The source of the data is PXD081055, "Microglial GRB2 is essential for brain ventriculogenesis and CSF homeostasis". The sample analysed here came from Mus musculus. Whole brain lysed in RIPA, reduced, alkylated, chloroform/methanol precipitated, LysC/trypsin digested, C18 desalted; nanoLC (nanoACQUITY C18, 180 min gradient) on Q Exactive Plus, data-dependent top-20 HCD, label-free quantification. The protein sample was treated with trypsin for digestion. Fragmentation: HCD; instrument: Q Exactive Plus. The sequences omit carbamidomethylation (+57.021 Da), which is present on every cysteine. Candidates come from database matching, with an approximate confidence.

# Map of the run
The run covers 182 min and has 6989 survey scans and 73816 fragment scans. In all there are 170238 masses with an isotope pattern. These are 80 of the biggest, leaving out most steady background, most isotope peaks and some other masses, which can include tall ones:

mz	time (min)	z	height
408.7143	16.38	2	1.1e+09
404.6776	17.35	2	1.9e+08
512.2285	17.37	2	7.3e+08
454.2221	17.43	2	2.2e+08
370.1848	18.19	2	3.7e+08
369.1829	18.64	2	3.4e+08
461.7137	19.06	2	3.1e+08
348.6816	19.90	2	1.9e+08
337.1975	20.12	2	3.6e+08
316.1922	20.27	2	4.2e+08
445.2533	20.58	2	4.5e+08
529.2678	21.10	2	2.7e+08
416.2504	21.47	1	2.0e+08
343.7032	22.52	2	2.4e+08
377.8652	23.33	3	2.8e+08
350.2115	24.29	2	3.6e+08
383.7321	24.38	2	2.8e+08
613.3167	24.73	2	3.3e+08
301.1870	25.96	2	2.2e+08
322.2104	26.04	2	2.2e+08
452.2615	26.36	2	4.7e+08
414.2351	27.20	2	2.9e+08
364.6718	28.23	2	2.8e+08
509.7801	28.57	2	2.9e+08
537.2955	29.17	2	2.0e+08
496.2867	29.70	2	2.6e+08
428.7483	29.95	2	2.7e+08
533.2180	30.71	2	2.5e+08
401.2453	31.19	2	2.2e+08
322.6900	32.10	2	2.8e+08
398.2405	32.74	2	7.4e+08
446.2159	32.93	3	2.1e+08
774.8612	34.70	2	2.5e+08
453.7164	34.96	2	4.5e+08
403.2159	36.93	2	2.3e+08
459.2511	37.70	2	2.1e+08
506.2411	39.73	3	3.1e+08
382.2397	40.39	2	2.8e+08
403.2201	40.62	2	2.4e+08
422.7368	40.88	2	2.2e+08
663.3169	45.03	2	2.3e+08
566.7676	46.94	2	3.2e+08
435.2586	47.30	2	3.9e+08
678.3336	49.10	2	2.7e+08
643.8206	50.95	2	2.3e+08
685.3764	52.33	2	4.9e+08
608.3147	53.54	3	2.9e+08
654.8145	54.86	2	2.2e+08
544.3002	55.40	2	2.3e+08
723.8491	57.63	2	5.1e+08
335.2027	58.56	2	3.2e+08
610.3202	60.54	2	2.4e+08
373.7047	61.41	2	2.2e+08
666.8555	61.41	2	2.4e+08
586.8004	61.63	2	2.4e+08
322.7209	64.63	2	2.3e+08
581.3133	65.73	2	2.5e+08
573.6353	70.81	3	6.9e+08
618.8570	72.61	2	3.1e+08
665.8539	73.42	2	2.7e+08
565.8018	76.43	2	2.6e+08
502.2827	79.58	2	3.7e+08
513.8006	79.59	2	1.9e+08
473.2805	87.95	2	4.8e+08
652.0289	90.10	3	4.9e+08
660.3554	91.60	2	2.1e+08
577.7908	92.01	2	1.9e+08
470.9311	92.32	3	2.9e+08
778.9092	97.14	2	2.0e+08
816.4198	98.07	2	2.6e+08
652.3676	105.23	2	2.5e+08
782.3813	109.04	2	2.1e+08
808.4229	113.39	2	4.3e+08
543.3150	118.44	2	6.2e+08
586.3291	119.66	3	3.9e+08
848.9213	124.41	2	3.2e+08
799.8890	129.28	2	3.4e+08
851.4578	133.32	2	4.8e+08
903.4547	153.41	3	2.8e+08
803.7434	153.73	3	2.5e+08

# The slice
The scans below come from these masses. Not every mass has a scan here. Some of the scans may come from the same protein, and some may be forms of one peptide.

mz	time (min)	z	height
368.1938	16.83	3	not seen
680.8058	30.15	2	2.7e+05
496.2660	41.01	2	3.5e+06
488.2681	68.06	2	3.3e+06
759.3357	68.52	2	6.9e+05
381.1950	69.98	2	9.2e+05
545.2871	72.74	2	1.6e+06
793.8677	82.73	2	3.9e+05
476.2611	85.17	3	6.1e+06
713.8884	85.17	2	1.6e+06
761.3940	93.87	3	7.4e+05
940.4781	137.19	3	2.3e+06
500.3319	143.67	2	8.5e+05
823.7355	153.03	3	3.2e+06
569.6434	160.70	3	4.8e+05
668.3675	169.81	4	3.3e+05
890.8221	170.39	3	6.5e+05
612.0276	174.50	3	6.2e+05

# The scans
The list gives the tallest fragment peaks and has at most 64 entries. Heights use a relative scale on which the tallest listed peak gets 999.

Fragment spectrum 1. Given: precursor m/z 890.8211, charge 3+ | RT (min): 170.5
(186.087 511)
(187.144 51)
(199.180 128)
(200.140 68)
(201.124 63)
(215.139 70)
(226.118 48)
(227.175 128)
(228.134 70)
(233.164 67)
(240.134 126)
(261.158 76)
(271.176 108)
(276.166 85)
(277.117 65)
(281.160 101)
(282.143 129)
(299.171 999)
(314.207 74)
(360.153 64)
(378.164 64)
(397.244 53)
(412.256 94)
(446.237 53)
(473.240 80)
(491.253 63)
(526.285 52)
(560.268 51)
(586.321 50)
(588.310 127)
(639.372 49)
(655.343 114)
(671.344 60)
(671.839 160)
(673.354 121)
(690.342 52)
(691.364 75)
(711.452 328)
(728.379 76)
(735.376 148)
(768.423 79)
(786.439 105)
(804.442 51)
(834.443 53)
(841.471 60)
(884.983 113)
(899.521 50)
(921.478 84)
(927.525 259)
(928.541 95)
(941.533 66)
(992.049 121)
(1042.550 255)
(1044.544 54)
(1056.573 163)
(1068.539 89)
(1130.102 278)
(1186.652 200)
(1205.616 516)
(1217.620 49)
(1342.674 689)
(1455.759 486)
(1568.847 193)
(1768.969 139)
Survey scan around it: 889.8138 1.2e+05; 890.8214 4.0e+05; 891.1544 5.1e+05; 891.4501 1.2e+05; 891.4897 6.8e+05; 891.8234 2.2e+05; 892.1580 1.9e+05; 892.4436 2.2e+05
Peptide: NAILFETISLIIHYDSEPNLLVR
Match probability: 99%
Protein: AP-2 complex subunit alpha-1 (Ap2a1, P17426)
Peak labels: 299.171 b3 | 1342.674 y11 | 1205.616 y10 | 186.087 b2 | 1455.759 y12 | 711.452 y6 | 1130.102 y19^2+ | 927.525 y8 | 1042.550 y9 | 1186.652 y20^2+ | 1568.847 y13 | 1056.573 y18^2+ | 671.839 y11^2+ | 1768.969 y15 | 282.143 b3-NH3 | 199.180 IL-CO internal | 227.175 IL internal | 992.049 y17^2+ | 884.983 y15^2+ | 271.176 a3 | 281.160 b3-H2O | 412.256 b4 | 728.379 y12^2+ | 261.158 LF internal | 314.207 ISL internal | 215.139 TI internal | 233.164 LF-CO internal | 941.533 y16^2+ | 277.117 FE internal | 378.164 FET internal | 360.153 FET-H2O internal | 491.253 LFET internal | 201.124 IS internal | 841.471 y14^2+ | 671.344 b6-NH3 | 187.144 TI-CO internal
Probable co-eluting peptide: NLPQYVSNELLEEAFSVFGQVER, 3+, precursor 890.11. Ions: 228.134 b2 | 588.310 y5 | 735.376 y6 | 834.443 y7 | 921.478 y8

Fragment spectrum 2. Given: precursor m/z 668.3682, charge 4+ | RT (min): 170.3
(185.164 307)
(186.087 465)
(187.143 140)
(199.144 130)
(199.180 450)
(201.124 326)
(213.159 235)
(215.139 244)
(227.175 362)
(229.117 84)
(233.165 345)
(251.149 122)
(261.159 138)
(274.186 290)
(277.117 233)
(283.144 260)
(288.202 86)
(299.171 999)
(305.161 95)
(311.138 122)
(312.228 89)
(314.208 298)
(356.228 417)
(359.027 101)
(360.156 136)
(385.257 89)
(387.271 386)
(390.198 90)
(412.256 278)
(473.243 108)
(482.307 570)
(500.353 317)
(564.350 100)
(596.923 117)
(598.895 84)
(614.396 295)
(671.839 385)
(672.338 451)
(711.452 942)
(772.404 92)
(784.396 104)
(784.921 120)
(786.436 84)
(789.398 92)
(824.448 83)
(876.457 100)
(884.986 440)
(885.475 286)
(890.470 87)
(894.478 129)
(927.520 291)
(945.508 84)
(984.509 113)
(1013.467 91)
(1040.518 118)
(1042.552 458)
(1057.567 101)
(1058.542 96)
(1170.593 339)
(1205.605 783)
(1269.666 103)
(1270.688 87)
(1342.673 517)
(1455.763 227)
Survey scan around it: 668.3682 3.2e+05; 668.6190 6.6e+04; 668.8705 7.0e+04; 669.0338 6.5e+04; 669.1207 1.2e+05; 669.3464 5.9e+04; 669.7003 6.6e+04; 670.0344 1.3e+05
Same neutral mass as scan 1, in a different charge state and at about the same time. The peaks in common include that scan's y6, y8, y9, y10, y11, y11^2+, y12 and y15^2+.
Peptide: NAILFETISLIIHYDSEPNLLVR
Match probability: 99%
Protein: AP-2 complex subunit alpha-1 (Ap2a1, P17426)
Peak labels: 299.171 b3 | 711.452 y6 | 1205.605 y10 | 1342.673 y11 | 186.087 b2 | 1042.552 y9 | 672.338 y11^2+ isotope | 199.180 IL-CO internal | 884.986 y15^2+ | 356.228 y6^2+ | 387.271 y3 | 671.839 y11^2+ | 227.175 IL internal | 233.165 LF-CO internal | 201.124 IS internal | 500.353 y4 | 185.164 LV-CO internal | 314.208 ISL internal | 614.396 y5 | 927.520 y8 | 274.186 y2 | 885.475 b8-NH3 | 412.256 b4 | 215.139 TI internal | 213.159 LV internal | 277.117 FE internal | 1455.763 y12 | 187.143 TI-CO internal | 261.159 LF internal | 251.149 IH internal | 784.921 y13^2+ | 876.457 y15-NH3^2+ | 390.198 LFE internal

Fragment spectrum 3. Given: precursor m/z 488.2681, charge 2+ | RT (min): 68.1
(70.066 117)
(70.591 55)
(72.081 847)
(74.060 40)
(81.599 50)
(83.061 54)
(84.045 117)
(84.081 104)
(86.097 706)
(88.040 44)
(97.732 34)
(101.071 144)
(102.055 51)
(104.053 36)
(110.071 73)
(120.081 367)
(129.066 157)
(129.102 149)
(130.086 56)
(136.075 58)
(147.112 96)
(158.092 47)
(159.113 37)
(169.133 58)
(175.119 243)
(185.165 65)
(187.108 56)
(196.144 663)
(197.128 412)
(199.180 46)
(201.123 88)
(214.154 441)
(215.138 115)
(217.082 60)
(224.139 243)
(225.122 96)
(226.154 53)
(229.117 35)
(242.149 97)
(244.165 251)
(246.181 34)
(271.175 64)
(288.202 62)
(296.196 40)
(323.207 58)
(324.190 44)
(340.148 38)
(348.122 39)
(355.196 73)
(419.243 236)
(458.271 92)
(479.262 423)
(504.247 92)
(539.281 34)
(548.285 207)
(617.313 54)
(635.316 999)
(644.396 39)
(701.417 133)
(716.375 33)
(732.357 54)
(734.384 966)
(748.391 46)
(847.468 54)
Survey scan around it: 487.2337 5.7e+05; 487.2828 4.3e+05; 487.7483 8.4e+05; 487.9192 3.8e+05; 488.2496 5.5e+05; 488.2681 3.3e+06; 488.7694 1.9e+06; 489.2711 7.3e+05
Peptide: QIVSEMLR
Match probability: 99%
Protein: AP-2 complex subunit alpha-1 (Ap2a1, P17426)
Peak labels: 635.316 y5 | 734.384 y6 | 72.081 immonium V | 86.097 immonium L/I | 214.154 a2 | 479.262 precursor-H2O^2+ | 224.139 b2-H2O | 175.119 y1 | 419.243 y3 | 548.285 y4 | 101.071 a1 | 84.045 immonium E-H2O | 242.149 b2 | 225.122 b2-NH3 | 271.175 y2-NH3 | 288.202 y2 | 217.082 SE internal | 323.207 b3-H2O | 187.108 VS internal | 847.468 y7 | 102.055 immonium E | 158.092 y1-NH3 | 324.190 b3-NH3 | 348.122 SEM internal | 159.113 VS-CO internal | 104.053 immonium M | 539.281 b5-H2O | 716.375 y6-H2O

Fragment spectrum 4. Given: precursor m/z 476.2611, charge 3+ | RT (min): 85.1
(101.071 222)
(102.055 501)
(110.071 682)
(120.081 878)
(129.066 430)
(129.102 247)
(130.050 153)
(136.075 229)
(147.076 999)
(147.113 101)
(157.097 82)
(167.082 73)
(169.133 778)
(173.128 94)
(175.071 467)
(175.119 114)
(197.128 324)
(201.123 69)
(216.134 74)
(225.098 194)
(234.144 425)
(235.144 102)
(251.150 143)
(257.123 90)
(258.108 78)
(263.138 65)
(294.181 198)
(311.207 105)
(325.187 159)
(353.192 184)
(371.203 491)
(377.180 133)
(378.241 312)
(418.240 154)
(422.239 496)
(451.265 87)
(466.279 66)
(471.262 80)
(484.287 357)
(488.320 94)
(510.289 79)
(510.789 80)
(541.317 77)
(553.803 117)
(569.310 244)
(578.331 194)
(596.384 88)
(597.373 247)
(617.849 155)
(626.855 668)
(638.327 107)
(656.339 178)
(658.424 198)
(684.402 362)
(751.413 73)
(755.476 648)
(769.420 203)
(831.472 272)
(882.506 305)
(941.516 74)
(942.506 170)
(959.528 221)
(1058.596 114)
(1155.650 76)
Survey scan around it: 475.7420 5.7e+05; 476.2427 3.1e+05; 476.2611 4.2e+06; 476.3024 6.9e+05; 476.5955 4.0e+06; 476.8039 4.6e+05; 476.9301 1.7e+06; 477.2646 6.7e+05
Peptide: SSPPVQFSLLHSK
Match probability: 99%
Protein: AP-2 complex subunit alpha-1 (Ap2a1, P17426)
Peak labels: 147.076 a2 | 120.081 immonium F | 169.133 PV-CO internal | 110.071 immonium H | 626.855 y11^2+ | 422.239 PPVQ internal | 371.203 y3 | 175.071 b2 | 234.144 y2 | 684.402 y6 | 484.287 y4 | 197.128 PV internal | 831.472 y7 | 597.373 y5 | 129.102 y1-H2O | 569.310 PPVQF internal | 101.071 immonium Q | 959.528 y8 | 294.181 PPV internal | 225.098 HS internal | 578.331 y10^2+ | 353.192 y3-H2O | 656.339 PPVQFS internal | 942.506 y8-NH3 | 325.187 PVQ internal | 617.849 y11-H2O^2+ | 418.240 y11^3+ | 251.150 LH internal | 1058.596 y9 | 147.113 y1 | 173.128 SL-CO internal | 451.265 SLLH internal | 471.262 y8-H2O^2+ | 1155.650 y10 | 216.134 y2-H2O | 941.516 y8-H2O | 201.123 SL internal | 466.279 y4-H2O

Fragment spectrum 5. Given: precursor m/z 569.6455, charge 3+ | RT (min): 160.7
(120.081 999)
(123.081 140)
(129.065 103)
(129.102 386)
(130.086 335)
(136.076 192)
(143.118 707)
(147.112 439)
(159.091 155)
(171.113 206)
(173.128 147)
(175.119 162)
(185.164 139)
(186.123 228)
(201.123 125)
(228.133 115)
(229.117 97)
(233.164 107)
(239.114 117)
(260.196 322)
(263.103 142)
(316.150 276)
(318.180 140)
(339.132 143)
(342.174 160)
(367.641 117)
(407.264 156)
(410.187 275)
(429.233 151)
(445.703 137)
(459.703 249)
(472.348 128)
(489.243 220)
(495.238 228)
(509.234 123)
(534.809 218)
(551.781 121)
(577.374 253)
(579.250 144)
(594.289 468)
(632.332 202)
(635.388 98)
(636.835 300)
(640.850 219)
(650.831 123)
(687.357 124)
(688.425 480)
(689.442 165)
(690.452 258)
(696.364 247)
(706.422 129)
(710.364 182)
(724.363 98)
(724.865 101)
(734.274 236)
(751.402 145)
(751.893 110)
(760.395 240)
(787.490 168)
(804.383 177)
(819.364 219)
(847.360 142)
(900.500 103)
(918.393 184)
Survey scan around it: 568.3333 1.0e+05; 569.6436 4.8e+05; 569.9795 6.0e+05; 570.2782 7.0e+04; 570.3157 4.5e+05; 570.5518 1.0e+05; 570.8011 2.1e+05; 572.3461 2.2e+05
Peptide: AVQQPDGLAVLGIFLK with a potassium ion in place of a proton (+37.956 Da); the site is not settled
Match probability: 90%
Protein: Carbonic anhydrase 2 (Ca2, P00920)
Peak labels: 120.081 immonium F | 143.118 a2 | 147.112 y1 | 129.102 y1-H2O | 130.086 y1-NH3 | 260.196 y2 | 690.452 y6 | 577.374 y5 | 696.364 y13-NH3^2+ | 760.395 y14-NH3^2+ | 734.274 b7 | 640.850 y12^2+ | 171.113 b2 | 632.332 y12-NH3^2+ | 918.393 b9 | 407.264 y3 | 847.360 b8 | 318.180 GIF internal

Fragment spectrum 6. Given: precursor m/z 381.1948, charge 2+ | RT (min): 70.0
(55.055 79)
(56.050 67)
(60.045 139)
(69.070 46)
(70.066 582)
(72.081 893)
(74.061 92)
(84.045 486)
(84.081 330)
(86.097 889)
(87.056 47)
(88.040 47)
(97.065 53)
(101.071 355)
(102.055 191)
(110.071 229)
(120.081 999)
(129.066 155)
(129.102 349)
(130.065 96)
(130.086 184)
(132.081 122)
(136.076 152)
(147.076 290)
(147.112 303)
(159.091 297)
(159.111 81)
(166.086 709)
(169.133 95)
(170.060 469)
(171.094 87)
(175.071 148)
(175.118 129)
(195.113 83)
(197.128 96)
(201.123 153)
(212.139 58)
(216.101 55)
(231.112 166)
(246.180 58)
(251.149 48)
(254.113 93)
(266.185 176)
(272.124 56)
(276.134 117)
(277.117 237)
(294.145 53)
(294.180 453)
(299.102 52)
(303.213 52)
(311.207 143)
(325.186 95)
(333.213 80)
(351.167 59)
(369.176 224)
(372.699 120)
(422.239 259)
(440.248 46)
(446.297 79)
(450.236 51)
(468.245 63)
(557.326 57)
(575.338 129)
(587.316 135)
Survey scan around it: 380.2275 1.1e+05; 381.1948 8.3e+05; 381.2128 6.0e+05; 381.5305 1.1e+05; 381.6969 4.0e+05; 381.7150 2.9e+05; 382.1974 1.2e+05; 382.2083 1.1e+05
Compared with scan 4, the neutral mass is about 665.39 Da lighter. Recurring here: that scan's b2. Moved by the same mass: scan 4's y7 to 166.086 (y1 here), y8 to 294.145 (y2 here).
Peptide: SSPPVQF
Match probability: 95%
Protein: AP-2 complex subunit alpha-1 (Ap2a1, P17426)
Peak labels: 120.081 immonium F | 72.081 immonium V | 166.086 y1 | 70.066 immonium P | 84.045 immonium Q-NH3 | 294.180 PPV internal | 101.071 immonium Q | 147.076 a2 | 422.239 PPVQ internal | 277.117 y2-NH3 | 369.176 b4 | 175.071 b2 | 60.045 a1 | 587.316 y5 | 276.134 y2-H2O | 325.186 PVQ internal | 254.113 b3-H2O | 468.245 b5 | 351.167 b4-H2O | 272.124 b3 | 294.145 y2 | 450.236 b5-H2O | 440.248 a5

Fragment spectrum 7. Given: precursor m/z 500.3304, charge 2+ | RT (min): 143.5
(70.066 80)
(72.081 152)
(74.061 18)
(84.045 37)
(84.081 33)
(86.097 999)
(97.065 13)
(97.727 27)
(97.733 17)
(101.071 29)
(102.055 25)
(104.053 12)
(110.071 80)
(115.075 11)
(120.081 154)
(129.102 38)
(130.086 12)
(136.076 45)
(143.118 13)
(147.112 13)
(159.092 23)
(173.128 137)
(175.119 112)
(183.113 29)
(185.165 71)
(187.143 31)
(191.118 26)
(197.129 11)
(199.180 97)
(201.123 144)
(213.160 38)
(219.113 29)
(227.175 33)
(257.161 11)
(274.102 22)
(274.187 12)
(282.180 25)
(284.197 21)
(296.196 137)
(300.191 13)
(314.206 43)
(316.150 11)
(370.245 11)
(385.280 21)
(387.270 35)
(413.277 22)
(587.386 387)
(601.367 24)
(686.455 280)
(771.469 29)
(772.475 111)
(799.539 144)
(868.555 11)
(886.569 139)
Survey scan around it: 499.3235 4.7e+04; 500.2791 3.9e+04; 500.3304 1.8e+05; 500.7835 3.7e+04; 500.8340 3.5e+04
Peptide: LSLVSLLVR
Match probability: 99%
Protein: RIKEN cDNA 2410002F23 gene (2410002F23Rik, Q3TE80)
Peak labels: 86.097 immonium L/I | 587.386 y5 | 686.455 y6 | 72.081 immonium V | 799.539 y7 | 201.123 b2 | 886.569 y8 | 296.196 b3-H2O | 173.128 a2 | 175.119 y1 | 199.180 LL-CO internal | 185.165 LV-CO internal | 314.206 b3 | 213.160 LV internal | 387.270 y3 | 227.175 LL internal | 183.113 b2-H2O | 282.180 SLV-H2O internal | 413.277 b4 | 385.280 a4 | 300.191 SLV internal | 274.187 y2 | 370.245 y3-NH3 | 868.555 y8-H2O | 257.161 y2-NH3

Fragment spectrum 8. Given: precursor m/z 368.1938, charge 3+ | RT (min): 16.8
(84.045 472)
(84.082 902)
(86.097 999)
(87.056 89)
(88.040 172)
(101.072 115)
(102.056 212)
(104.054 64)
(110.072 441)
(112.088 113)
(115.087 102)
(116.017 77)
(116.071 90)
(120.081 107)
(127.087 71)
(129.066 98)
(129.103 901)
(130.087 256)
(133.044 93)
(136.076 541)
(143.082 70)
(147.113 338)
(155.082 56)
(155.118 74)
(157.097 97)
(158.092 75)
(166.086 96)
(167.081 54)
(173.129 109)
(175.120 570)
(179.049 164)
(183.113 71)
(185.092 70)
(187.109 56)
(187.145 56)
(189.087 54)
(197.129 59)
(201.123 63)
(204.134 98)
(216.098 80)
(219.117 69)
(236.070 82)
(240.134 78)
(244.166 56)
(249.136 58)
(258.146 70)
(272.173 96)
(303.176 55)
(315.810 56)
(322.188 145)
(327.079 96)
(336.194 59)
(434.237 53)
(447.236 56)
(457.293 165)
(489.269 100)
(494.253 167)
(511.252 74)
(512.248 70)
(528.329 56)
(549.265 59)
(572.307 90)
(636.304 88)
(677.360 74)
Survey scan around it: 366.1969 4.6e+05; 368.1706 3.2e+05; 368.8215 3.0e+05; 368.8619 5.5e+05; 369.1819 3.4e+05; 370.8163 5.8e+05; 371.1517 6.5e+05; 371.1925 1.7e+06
Peptide: unidentified

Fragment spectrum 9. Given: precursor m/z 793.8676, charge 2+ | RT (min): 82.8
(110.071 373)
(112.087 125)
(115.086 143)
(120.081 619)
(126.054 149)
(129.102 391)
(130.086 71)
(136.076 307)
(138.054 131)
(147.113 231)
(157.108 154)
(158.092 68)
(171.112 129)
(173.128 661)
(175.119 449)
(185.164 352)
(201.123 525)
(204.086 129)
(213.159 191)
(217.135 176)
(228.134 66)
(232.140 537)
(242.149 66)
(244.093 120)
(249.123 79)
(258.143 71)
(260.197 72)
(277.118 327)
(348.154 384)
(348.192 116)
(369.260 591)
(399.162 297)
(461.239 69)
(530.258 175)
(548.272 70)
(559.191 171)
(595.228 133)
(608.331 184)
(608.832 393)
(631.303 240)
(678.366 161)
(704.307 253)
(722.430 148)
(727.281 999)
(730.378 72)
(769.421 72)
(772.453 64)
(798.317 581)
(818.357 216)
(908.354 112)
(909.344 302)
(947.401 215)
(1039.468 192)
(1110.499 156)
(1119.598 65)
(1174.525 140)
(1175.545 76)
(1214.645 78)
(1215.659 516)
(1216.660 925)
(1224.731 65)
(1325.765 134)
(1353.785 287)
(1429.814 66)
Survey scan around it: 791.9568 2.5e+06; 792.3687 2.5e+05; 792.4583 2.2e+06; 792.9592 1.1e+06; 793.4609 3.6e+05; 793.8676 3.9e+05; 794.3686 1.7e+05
Peptide: TVFEALQAPACHEN
Match probability: 99%
Protein: AP-2 complex subunit alpha-1 (Ap2a1, P17426) (or a close relative)
Peak labels: 727.281 y6 | 173.128 a2 | 120.081 immonium F | 798.317 y7 | 201.123 b2 | 348.154 FEA internal | 110.071 immonium H | 909.344 y8-NH3 | 399.162 y3 | 1039.468 y9 | 530.258 b5-H2O | 559.191 y4 | 1110.499 y10 | 595.228 PACHE internal | 244.093 y2-H2O | 348.192 b3 | 908.354 y8-H2O | 548.272 b5 | 461.239 FEAL internal

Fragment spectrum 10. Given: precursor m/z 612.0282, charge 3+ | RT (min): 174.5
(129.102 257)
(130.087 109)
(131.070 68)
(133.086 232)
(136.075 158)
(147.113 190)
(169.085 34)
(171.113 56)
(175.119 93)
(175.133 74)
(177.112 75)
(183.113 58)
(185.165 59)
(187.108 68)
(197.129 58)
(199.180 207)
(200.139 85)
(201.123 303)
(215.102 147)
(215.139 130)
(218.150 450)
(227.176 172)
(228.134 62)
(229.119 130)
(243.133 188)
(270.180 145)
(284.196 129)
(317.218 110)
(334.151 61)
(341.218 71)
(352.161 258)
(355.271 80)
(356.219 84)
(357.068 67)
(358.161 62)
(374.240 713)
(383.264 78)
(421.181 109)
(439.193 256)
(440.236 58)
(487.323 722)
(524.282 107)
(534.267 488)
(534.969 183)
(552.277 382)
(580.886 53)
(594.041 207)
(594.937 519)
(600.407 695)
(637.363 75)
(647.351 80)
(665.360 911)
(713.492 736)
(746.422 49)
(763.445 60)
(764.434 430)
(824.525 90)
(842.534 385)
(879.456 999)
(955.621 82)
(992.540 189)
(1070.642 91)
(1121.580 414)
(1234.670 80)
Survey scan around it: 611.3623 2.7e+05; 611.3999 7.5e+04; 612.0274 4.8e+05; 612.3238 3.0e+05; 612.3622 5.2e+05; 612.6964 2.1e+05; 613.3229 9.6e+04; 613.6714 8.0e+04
Peptide: DVHSLLVDLELLLGVAK
Match probability: 99%
Protein: Alpha-mannosidase 2C1 (Man2c1, Q91W89)
Peak labels: 879.456 b8 | 665.360 b6 | 713.492 y7 | 487.323 y5 | 374.240 y4 | 600.407 y6 | 534.267 b5-H2O | 218.150 y2 | 764.434 b7 | 1121.580 b10 | 842.534 y8 | 552.277 b5 | 201.123 y2-NH3 | 352.161 b3 | 129.102 y1-H2O | 439.193 b4 | 199.180 LL-CO internal | 147.113 y1 | 992.540 b9 | 243.133 LE internal | 227.176 LL internal | 215.102 b2 | 270.180 LGV internal | 215.139 LE-CO internal | 229.119 DL internal | 284.196 LLG internal | 317.218 y3 | 130.087 y1-NH3 | 421.181 b4-H2O | 524.282 a5 | 1070.642 y10 | 824.525 y8-H2O | 200.139 y2-H2O | 356.219 LEL internal | 955.621 y9 | 647.351 b6-H2O | 1234.670 b11 | 383.264 LLGV internal | 637.363 a6 | 341.218 LGVA internal | 187.108 a2 | 228.134 GVA internal | 358.161 DLE internal | 334.151 b3-H2O | 440.236 b8^2+ | 171.113 LG internal | 746.422 b7-H2O

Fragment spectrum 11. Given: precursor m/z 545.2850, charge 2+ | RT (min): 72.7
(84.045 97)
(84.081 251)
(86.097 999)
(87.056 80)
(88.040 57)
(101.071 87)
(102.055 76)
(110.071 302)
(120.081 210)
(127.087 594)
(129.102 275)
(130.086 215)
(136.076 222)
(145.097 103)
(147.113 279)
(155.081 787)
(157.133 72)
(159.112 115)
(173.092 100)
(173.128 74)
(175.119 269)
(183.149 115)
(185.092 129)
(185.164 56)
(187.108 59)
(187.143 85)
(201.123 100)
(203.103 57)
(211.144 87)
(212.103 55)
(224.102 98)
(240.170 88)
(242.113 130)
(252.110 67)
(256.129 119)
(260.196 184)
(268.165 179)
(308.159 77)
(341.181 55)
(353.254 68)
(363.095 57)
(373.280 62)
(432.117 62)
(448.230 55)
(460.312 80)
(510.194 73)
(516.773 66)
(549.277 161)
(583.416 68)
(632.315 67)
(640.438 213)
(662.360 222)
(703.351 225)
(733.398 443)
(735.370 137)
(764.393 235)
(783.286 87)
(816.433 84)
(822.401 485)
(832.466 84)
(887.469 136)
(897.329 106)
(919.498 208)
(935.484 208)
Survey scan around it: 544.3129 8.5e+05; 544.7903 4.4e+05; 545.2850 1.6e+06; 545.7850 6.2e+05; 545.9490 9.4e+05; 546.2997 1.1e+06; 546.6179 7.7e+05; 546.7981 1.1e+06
Peptide: GPLSCDSILK
Match probability: 99%
Protein: Cyclin-G-associated kinase (Gak, Q99KY4)
Peak labels: 86.097 immonium L/I | 155.081 b2 | 127.087 a2 | 822.401 y7 | 147.113 y1 | 129.102 y1-H2O | 84.081 immonium K-NH3 | 130.086 y1-NH3 | 935.484 y8 | 260.196 y2 | 268.165 b3 | 735.370 y6 | 183.149 PL-CO internal | 201.123 LS internal | 240.170 a3 | 211.144 PL internal | 460.312 y4 | 173.128 LS-CO internal | 516.773 y9^2+ | 373.280 y3 | 88.040 immonium D | 363.095 SCD internal
Probable co-eluting peptide: HNEETGDNVGPLIIK, 3+, precursor 545.95. Ions: 252.110 b2 | 510.194 b4 | 583.416 y5 | 640.438 y6 | 783.286 b7 | 897.329 b8

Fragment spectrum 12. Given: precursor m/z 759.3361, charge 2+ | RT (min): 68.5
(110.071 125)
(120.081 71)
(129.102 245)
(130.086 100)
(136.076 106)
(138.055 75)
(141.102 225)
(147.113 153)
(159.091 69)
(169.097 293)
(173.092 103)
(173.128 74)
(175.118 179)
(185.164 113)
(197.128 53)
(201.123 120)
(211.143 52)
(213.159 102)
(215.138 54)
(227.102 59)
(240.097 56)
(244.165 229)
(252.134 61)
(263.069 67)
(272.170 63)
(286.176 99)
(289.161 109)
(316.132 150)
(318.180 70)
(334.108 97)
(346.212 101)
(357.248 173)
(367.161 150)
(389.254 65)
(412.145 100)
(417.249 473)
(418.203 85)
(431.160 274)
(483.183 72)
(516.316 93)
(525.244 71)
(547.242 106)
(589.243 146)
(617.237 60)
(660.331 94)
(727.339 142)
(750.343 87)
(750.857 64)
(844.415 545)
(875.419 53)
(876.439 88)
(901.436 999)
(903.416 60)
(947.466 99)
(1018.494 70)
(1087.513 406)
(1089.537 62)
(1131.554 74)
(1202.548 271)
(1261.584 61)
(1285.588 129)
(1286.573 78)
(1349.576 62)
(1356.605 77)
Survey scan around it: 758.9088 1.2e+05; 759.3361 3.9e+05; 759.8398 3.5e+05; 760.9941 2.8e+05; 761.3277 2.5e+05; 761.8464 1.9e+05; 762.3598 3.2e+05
Peptide: PAM[Oxidation]DWGPSLEENR
Match probability: 99%
Protein: Sodium-dependent proline transporter (Slc6a7, Q6PGE7)
Peak labels: 901.436 y8 | 844.415 y7 | 1087.513 y9 | 169.097 b2 | 431.160 b4 | 1202.548 y10 | 141.102 a2 | 175.118 y1 | 367.161 b4-CH4SO | 316.132 b3 | 589.243 a5 | 727.339 precursor-CH4SO^2+ | 201.123 SL internal | 289.161 y2 | 547.242 y4 | 334.108 AM[Oxidation]D internal | 660.331 y5 | 418.203 y3 | 173.128 SL-CO internal | 159.091 immonium W | 263.069 M[Oxidation]D internal | 1349.576 y11 | 252.134 b3-CH4SO | 617.237 b5

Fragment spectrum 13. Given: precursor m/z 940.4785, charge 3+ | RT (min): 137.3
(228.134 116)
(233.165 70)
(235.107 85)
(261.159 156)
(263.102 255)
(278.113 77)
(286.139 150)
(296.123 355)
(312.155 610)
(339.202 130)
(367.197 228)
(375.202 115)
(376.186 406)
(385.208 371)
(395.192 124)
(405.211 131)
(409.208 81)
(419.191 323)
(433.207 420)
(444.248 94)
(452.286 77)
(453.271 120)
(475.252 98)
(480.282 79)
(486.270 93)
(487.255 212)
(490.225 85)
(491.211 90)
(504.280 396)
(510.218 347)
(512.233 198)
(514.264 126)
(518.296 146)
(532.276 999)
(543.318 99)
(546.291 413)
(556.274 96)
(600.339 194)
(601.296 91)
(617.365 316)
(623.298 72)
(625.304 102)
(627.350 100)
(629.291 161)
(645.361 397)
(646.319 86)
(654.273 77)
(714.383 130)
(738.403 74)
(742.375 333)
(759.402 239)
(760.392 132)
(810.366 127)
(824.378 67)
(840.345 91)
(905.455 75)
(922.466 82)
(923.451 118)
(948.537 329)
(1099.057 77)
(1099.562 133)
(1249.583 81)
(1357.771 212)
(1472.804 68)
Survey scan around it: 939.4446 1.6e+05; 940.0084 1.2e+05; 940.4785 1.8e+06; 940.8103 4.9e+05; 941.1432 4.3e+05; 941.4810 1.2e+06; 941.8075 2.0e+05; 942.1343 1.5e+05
Peptide: [Gln->pyro-Glu]-QSPVDIDTATAQHDPALQPLLISYDK
Match probability: 90%
Protein: Carbonic anhydrase 2 (Ca2, P00920)
Peak labels: 296.123 b3 | 510.218 b5 | 948.537 y8 | 367.197 a4 | 1357.771 y12 | 512.233 y4 | 1099.562 y20^2+ isotope | 395.192 b4 | 1099.057 y20^2+ | 278.113 b3-H2O | 738.403 y6 | 623.298 b6 | 1472.804 y13

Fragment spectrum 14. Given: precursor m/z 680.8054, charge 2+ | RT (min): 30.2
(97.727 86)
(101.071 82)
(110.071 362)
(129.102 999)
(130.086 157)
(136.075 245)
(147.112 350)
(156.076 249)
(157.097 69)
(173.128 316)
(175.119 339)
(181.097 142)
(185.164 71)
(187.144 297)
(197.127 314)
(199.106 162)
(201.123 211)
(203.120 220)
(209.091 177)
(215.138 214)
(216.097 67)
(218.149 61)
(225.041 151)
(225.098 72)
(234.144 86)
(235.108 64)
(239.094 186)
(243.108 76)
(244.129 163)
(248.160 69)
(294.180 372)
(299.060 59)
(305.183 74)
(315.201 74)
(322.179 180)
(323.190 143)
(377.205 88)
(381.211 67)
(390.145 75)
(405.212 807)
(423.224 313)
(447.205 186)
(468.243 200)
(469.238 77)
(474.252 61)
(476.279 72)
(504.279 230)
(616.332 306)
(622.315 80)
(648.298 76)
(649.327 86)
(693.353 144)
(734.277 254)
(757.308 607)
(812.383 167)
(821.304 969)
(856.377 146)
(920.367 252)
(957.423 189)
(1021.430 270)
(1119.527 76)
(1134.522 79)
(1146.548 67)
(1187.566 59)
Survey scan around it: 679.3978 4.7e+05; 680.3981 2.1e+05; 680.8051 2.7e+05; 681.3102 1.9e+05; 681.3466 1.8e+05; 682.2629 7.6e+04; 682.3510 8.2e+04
Peptide: EPITVSSEQM[Oxidation]SH
Match probability: 99%
Protein: Carbonic anhydrase 2 (Ca2, P00920)
Peak labels: 821.304 y7 | 757.308 y7-CH4SO | 110.071 immonium H | 423.224 b4-H2O | 1021.430 y9 | 734.277 y6 | 920.367 y8 | 156.076 y1 | 957.423 y9-CH4SO | 322.179 b3-H2O | 209.091 b2-H2O | 199.106 a2 | 856.377 y8-CH4SO | 101.071 immonium Q | 1134.522 y10 | 243.108 y2 | 390.145 y3 | 225.098 y2-H2O

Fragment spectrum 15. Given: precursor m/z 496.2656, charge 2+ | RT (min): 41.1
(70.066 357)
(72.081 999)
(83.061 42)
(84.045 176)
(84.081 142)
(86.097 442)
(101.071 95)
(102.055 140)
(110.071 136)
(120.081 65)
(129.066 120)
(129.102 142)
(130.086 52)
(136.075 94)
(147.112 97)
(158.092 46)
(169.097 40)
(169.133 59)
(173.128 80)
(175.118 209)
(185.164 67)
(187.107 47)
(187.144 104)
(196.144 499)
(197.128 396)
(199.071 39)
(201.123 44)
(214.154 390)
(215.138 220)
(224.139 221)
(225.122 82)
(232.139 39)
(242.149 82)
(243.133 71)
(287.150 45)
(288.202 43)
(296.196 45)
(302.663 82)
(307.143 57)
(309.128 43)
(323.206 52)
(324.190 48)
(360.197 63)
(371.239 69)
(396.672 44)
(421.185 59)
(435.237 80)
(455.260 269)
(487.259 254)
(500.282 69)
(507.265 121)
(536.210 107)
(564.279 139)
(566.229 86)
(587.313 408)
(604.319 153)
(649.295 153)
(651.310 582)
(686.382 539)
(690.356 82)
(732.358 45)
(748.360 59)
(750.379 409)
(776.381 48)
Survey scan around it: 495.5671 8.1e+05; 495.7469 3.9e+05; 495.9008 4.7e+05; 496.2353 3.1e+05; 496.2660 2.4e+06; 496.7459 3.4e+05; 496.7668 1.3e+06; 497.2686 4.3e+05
Compared with scan 3, this peptide measures about 16.00 Da heavier. The peaks in common include that scan's b2, y1 and y2. Moved by the same mass: scan 3's y3 to 435.237, y4 to 564.279, y5 to 651.310, y6 to 750.379.
Peptide: QIVSEM[Oxidation]LR
Match probability: 99%
Protein: AP-2 complex subunit alpha-1 (Ap2a1, P17426)
Peak labels: 72.081 immonium V | 651.310 y5 | 686.382 y6-CH4SO | 86.097 immonium L/I | 750.379 y6 | 587.313 y5-CH4SO | 214.154 a2 | 487.259 precursor-H2O^2+ | 224.139 b2-H2O | 175.118 y1 | 84.045 immonium E-H2O | 102.055 immonium E | 564.279 y4 | 101.071 a1 | 225.122 b2-NH3 | 242.149 b2 | 435.237 y3 | 500.282 y4-CH4SO | 371.239 y3-CH4SO | 323.206 b3-H2O | 324.190 b3-NH3 | 187.107 VS internal | 158.092 y1-NH3 | 288.202 y2 | 169.097 VS-H2O internal

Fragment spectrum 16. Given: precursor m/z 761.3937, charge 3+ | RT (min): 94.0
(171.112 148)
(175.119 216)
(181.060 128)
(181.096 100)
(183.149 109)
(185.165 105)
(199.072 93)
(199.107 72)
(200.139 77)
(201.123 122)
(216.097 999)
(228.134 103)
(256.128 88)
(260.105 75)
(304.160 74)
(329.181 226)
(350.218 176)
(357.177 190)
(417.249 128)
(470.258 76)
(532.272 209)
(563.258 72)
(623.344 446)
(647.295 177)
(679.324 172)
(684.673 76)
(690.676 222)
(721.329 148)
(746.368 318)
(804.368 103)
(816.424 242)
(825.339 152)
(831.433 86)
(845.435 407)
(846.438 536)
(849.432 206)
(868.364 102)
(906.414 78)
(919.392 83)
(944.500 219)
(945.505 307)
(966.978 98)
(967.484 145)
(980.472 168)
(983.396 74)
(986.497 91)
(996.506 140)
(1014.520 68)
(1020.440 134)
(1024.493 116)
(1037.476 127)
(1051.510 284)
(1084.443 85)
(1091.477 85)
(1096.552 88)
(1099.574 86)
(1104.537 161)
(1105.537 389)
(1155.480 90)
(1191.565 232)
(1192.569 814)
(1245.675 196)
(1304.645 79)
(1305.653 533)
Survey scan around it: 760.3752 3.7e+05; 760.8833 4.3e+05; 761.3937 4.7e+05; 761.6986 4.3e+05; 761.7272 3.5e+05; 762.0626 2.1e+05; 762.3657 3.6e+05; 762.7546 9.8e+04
Peptide: LVHSNLEEDPEEVRVEFIK
Match probability: 60%
Protein: Intraflagellar transport protein 22 homolog (Ift22, Q9DAI2), if the peptide is right
Peak labels: 623.344 y10^2+ | 690.676 y17^3+ | 1245.675 y10 | 350.218 b3 | 967.484 y16^2+ isotope | 185.165 a2 | 966.978 y16^2+
Probable co-eluting peptide: SQLSCVVVDDIER, 2+, precursor 760.38. Ions: 175.119 y1 | 216.097 b2 | 304.160 y2 | 329.181 b3 | 532.272 y4 | 647.295 y5 | 746.368 y6 | 845.435 y7 | 944.500 y8 | 1104.537 y9 | 1191.565 y10 | 1304.645 y11

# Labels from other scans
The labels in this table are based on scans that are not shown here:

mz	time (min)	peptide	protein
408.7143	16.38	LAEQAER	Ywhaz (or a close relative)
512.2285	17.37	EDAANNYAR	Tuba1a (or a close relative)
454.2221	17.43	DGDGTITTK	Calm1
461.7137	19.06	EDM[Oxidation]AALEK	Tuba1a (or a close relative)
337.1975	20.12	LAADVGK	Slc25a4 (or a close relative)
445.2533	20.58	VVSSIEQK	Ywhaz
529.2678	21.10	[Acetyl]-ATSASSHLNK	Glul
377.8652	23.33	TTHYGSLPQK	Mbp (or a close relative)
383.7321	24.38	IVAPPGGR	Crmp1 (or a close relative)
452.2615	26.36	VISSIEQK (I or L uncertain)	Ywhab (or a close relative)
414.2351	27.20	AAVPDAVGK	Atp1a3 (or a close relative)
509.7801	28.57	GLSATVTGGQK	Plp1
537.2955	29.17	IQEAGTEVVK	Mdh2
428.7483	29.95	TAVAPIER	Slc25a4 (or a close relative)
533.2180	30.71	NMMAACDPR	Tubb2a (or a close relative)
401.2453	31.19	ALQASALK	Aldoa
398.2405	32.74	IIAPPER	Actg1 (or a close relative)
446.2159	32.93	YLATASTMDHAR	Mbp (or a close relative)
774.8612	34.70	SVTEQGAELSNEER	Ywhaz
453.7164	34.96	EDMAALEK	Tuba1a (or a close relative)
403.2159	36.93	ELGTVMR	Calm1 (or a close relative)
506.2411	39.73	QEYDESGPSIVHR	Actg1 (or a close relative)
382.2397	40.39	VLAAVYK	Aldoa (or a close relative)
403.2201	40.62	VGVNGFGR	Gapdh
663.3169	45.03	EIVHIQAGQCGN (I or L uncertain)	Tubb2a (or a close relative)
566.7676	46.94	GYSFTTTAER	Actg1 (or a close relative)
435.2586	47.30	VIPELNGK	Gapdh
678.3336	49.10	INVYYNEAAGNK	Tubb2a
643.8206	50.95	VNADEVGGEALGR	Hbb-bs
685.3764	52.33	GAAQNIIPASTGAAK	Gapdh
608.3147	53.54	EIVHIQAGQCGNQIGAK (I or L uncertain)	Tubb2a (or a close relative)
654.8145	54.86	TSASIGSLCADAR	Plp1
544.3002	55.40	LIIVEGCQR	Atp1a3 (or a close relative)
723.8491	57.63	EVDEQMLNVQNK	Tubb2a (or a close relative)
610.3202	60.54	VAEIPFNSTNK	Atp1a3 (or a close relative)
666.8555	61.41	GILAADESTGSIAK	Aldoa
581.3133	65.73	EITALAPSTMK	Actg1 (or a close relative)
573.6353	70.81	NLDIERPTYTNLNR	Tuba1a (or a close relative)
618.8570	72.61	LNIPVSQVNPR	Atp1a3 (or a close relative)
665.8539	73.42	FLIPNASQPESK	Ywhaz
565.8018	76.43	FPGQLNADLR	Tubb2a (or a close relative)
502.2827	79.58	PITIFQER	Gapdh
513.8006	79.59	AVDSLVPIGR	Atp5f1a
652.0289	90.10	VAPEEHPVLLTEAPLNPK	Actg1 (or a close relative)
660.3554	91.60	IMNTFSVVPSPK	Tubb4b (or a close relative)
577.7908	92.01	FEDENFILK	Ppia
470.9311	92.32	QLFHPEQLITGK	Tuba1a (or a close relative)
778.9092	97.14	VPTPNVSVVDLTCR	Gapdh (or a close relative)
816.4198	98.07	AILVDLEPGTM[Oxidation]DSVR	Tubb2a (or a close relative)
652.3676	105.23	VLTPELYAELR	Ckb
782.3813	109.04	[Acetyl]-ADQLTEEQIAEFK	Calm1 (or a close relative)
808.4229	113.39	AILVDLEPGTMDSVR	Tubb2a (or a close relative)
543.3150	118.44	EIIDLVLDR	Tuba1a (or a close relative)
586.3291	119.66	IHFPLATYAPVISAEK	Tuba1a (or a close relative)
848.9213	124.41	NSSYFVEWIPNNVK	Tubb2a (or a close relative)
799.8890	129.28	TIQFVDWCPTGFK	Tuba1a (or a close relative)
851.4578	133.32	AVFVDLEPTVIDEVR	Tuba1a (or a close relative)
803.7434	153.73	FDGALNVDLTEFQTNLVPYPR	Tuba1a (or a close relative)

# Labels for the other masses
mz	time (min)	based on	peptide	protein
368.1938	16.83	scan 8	unassigned	-
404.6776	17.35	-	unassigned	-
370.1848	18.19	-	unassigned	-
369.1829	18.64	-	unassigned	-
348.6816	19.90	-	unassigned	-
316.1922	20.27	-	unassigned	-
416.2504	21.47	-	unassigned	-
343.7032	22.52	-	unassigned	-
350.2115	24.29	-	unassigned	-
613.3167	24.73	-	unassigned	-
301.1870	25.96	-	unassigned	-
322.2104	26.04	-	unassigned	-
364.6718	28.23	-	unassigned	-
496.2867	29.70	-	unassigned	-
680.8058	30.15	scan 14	EPITVSSEQM[Oxidation]SH	Ca2
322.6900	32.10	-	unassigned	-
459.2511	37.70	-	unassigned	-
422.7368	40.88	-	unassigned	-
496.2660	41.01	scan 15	QIVSEM[Oxidation]LR	Ap2a1
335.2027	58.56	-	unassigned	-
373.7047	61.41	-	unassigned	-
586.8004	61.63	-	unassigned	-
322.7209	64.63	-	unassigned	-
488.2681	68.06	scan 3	QIVSEMLR	Ap2a1
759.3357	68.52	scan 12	PAM[Oxidation]DWGPSLEENR	Slc6a7
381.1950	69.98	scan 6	SSPPVQF	Ap2a1
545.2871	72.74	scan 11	GPLSCDSILK	Gak
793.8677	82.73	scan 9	TVFEALQAPACHEN	Ap2a1 (or a close relative)
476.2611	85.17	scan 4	SSPPVQFSLLHSK	Ap2a1
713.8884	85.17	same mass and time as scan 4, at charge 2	SSPPVQFSLLHSK	Ap2a1
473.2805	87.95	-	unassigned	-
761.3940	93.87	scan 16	LVHSNLEEDPEEVRVEFIK (uncertain)	Ift22, if the peptide is right
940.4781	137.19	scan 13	[Gln->pyro-Glu]-QSPVDIDTATAQHDPALQPLLISYDK	Ca2
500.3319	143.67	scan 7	LSLVSLLVR	RIKEN cDNA 2410002F23 gene (Q3TE80)
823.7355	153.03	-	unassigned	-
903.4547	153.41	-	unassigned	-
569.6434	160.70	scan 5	AVQQPDGLAVLGIFLK with a potassium ion in place of a proton (+37.956 Da) (unlocalised)	Ca2
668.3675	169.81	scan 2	NAILFETISLIIHYDSEPNLLVR	Ap2a1
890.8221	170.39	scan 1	NAILFETISLIIHYDSEPNLLVR	Ap2a1
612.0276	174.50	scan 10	DVHSLLVDLELLLGVAK	Man2c1

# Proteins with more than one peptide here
- Scans 1, 2, 3, 4, 6, 9 and 15: 5 peptides of AP-2 complex subunit alpha-1 (Ap2a1, P17426). These scans cover residues 307-329, 404-411, 482-495 and 517-529 of its 977 residues. 1 of the peptides could also come from a close relative.
- Scans 5, 13 and 14: 3 peptides of Carbonic anhydrase 2 (Ca2, P00920). These scans cover residues 28-53, 133-148 and 213-224 of its 260 residues.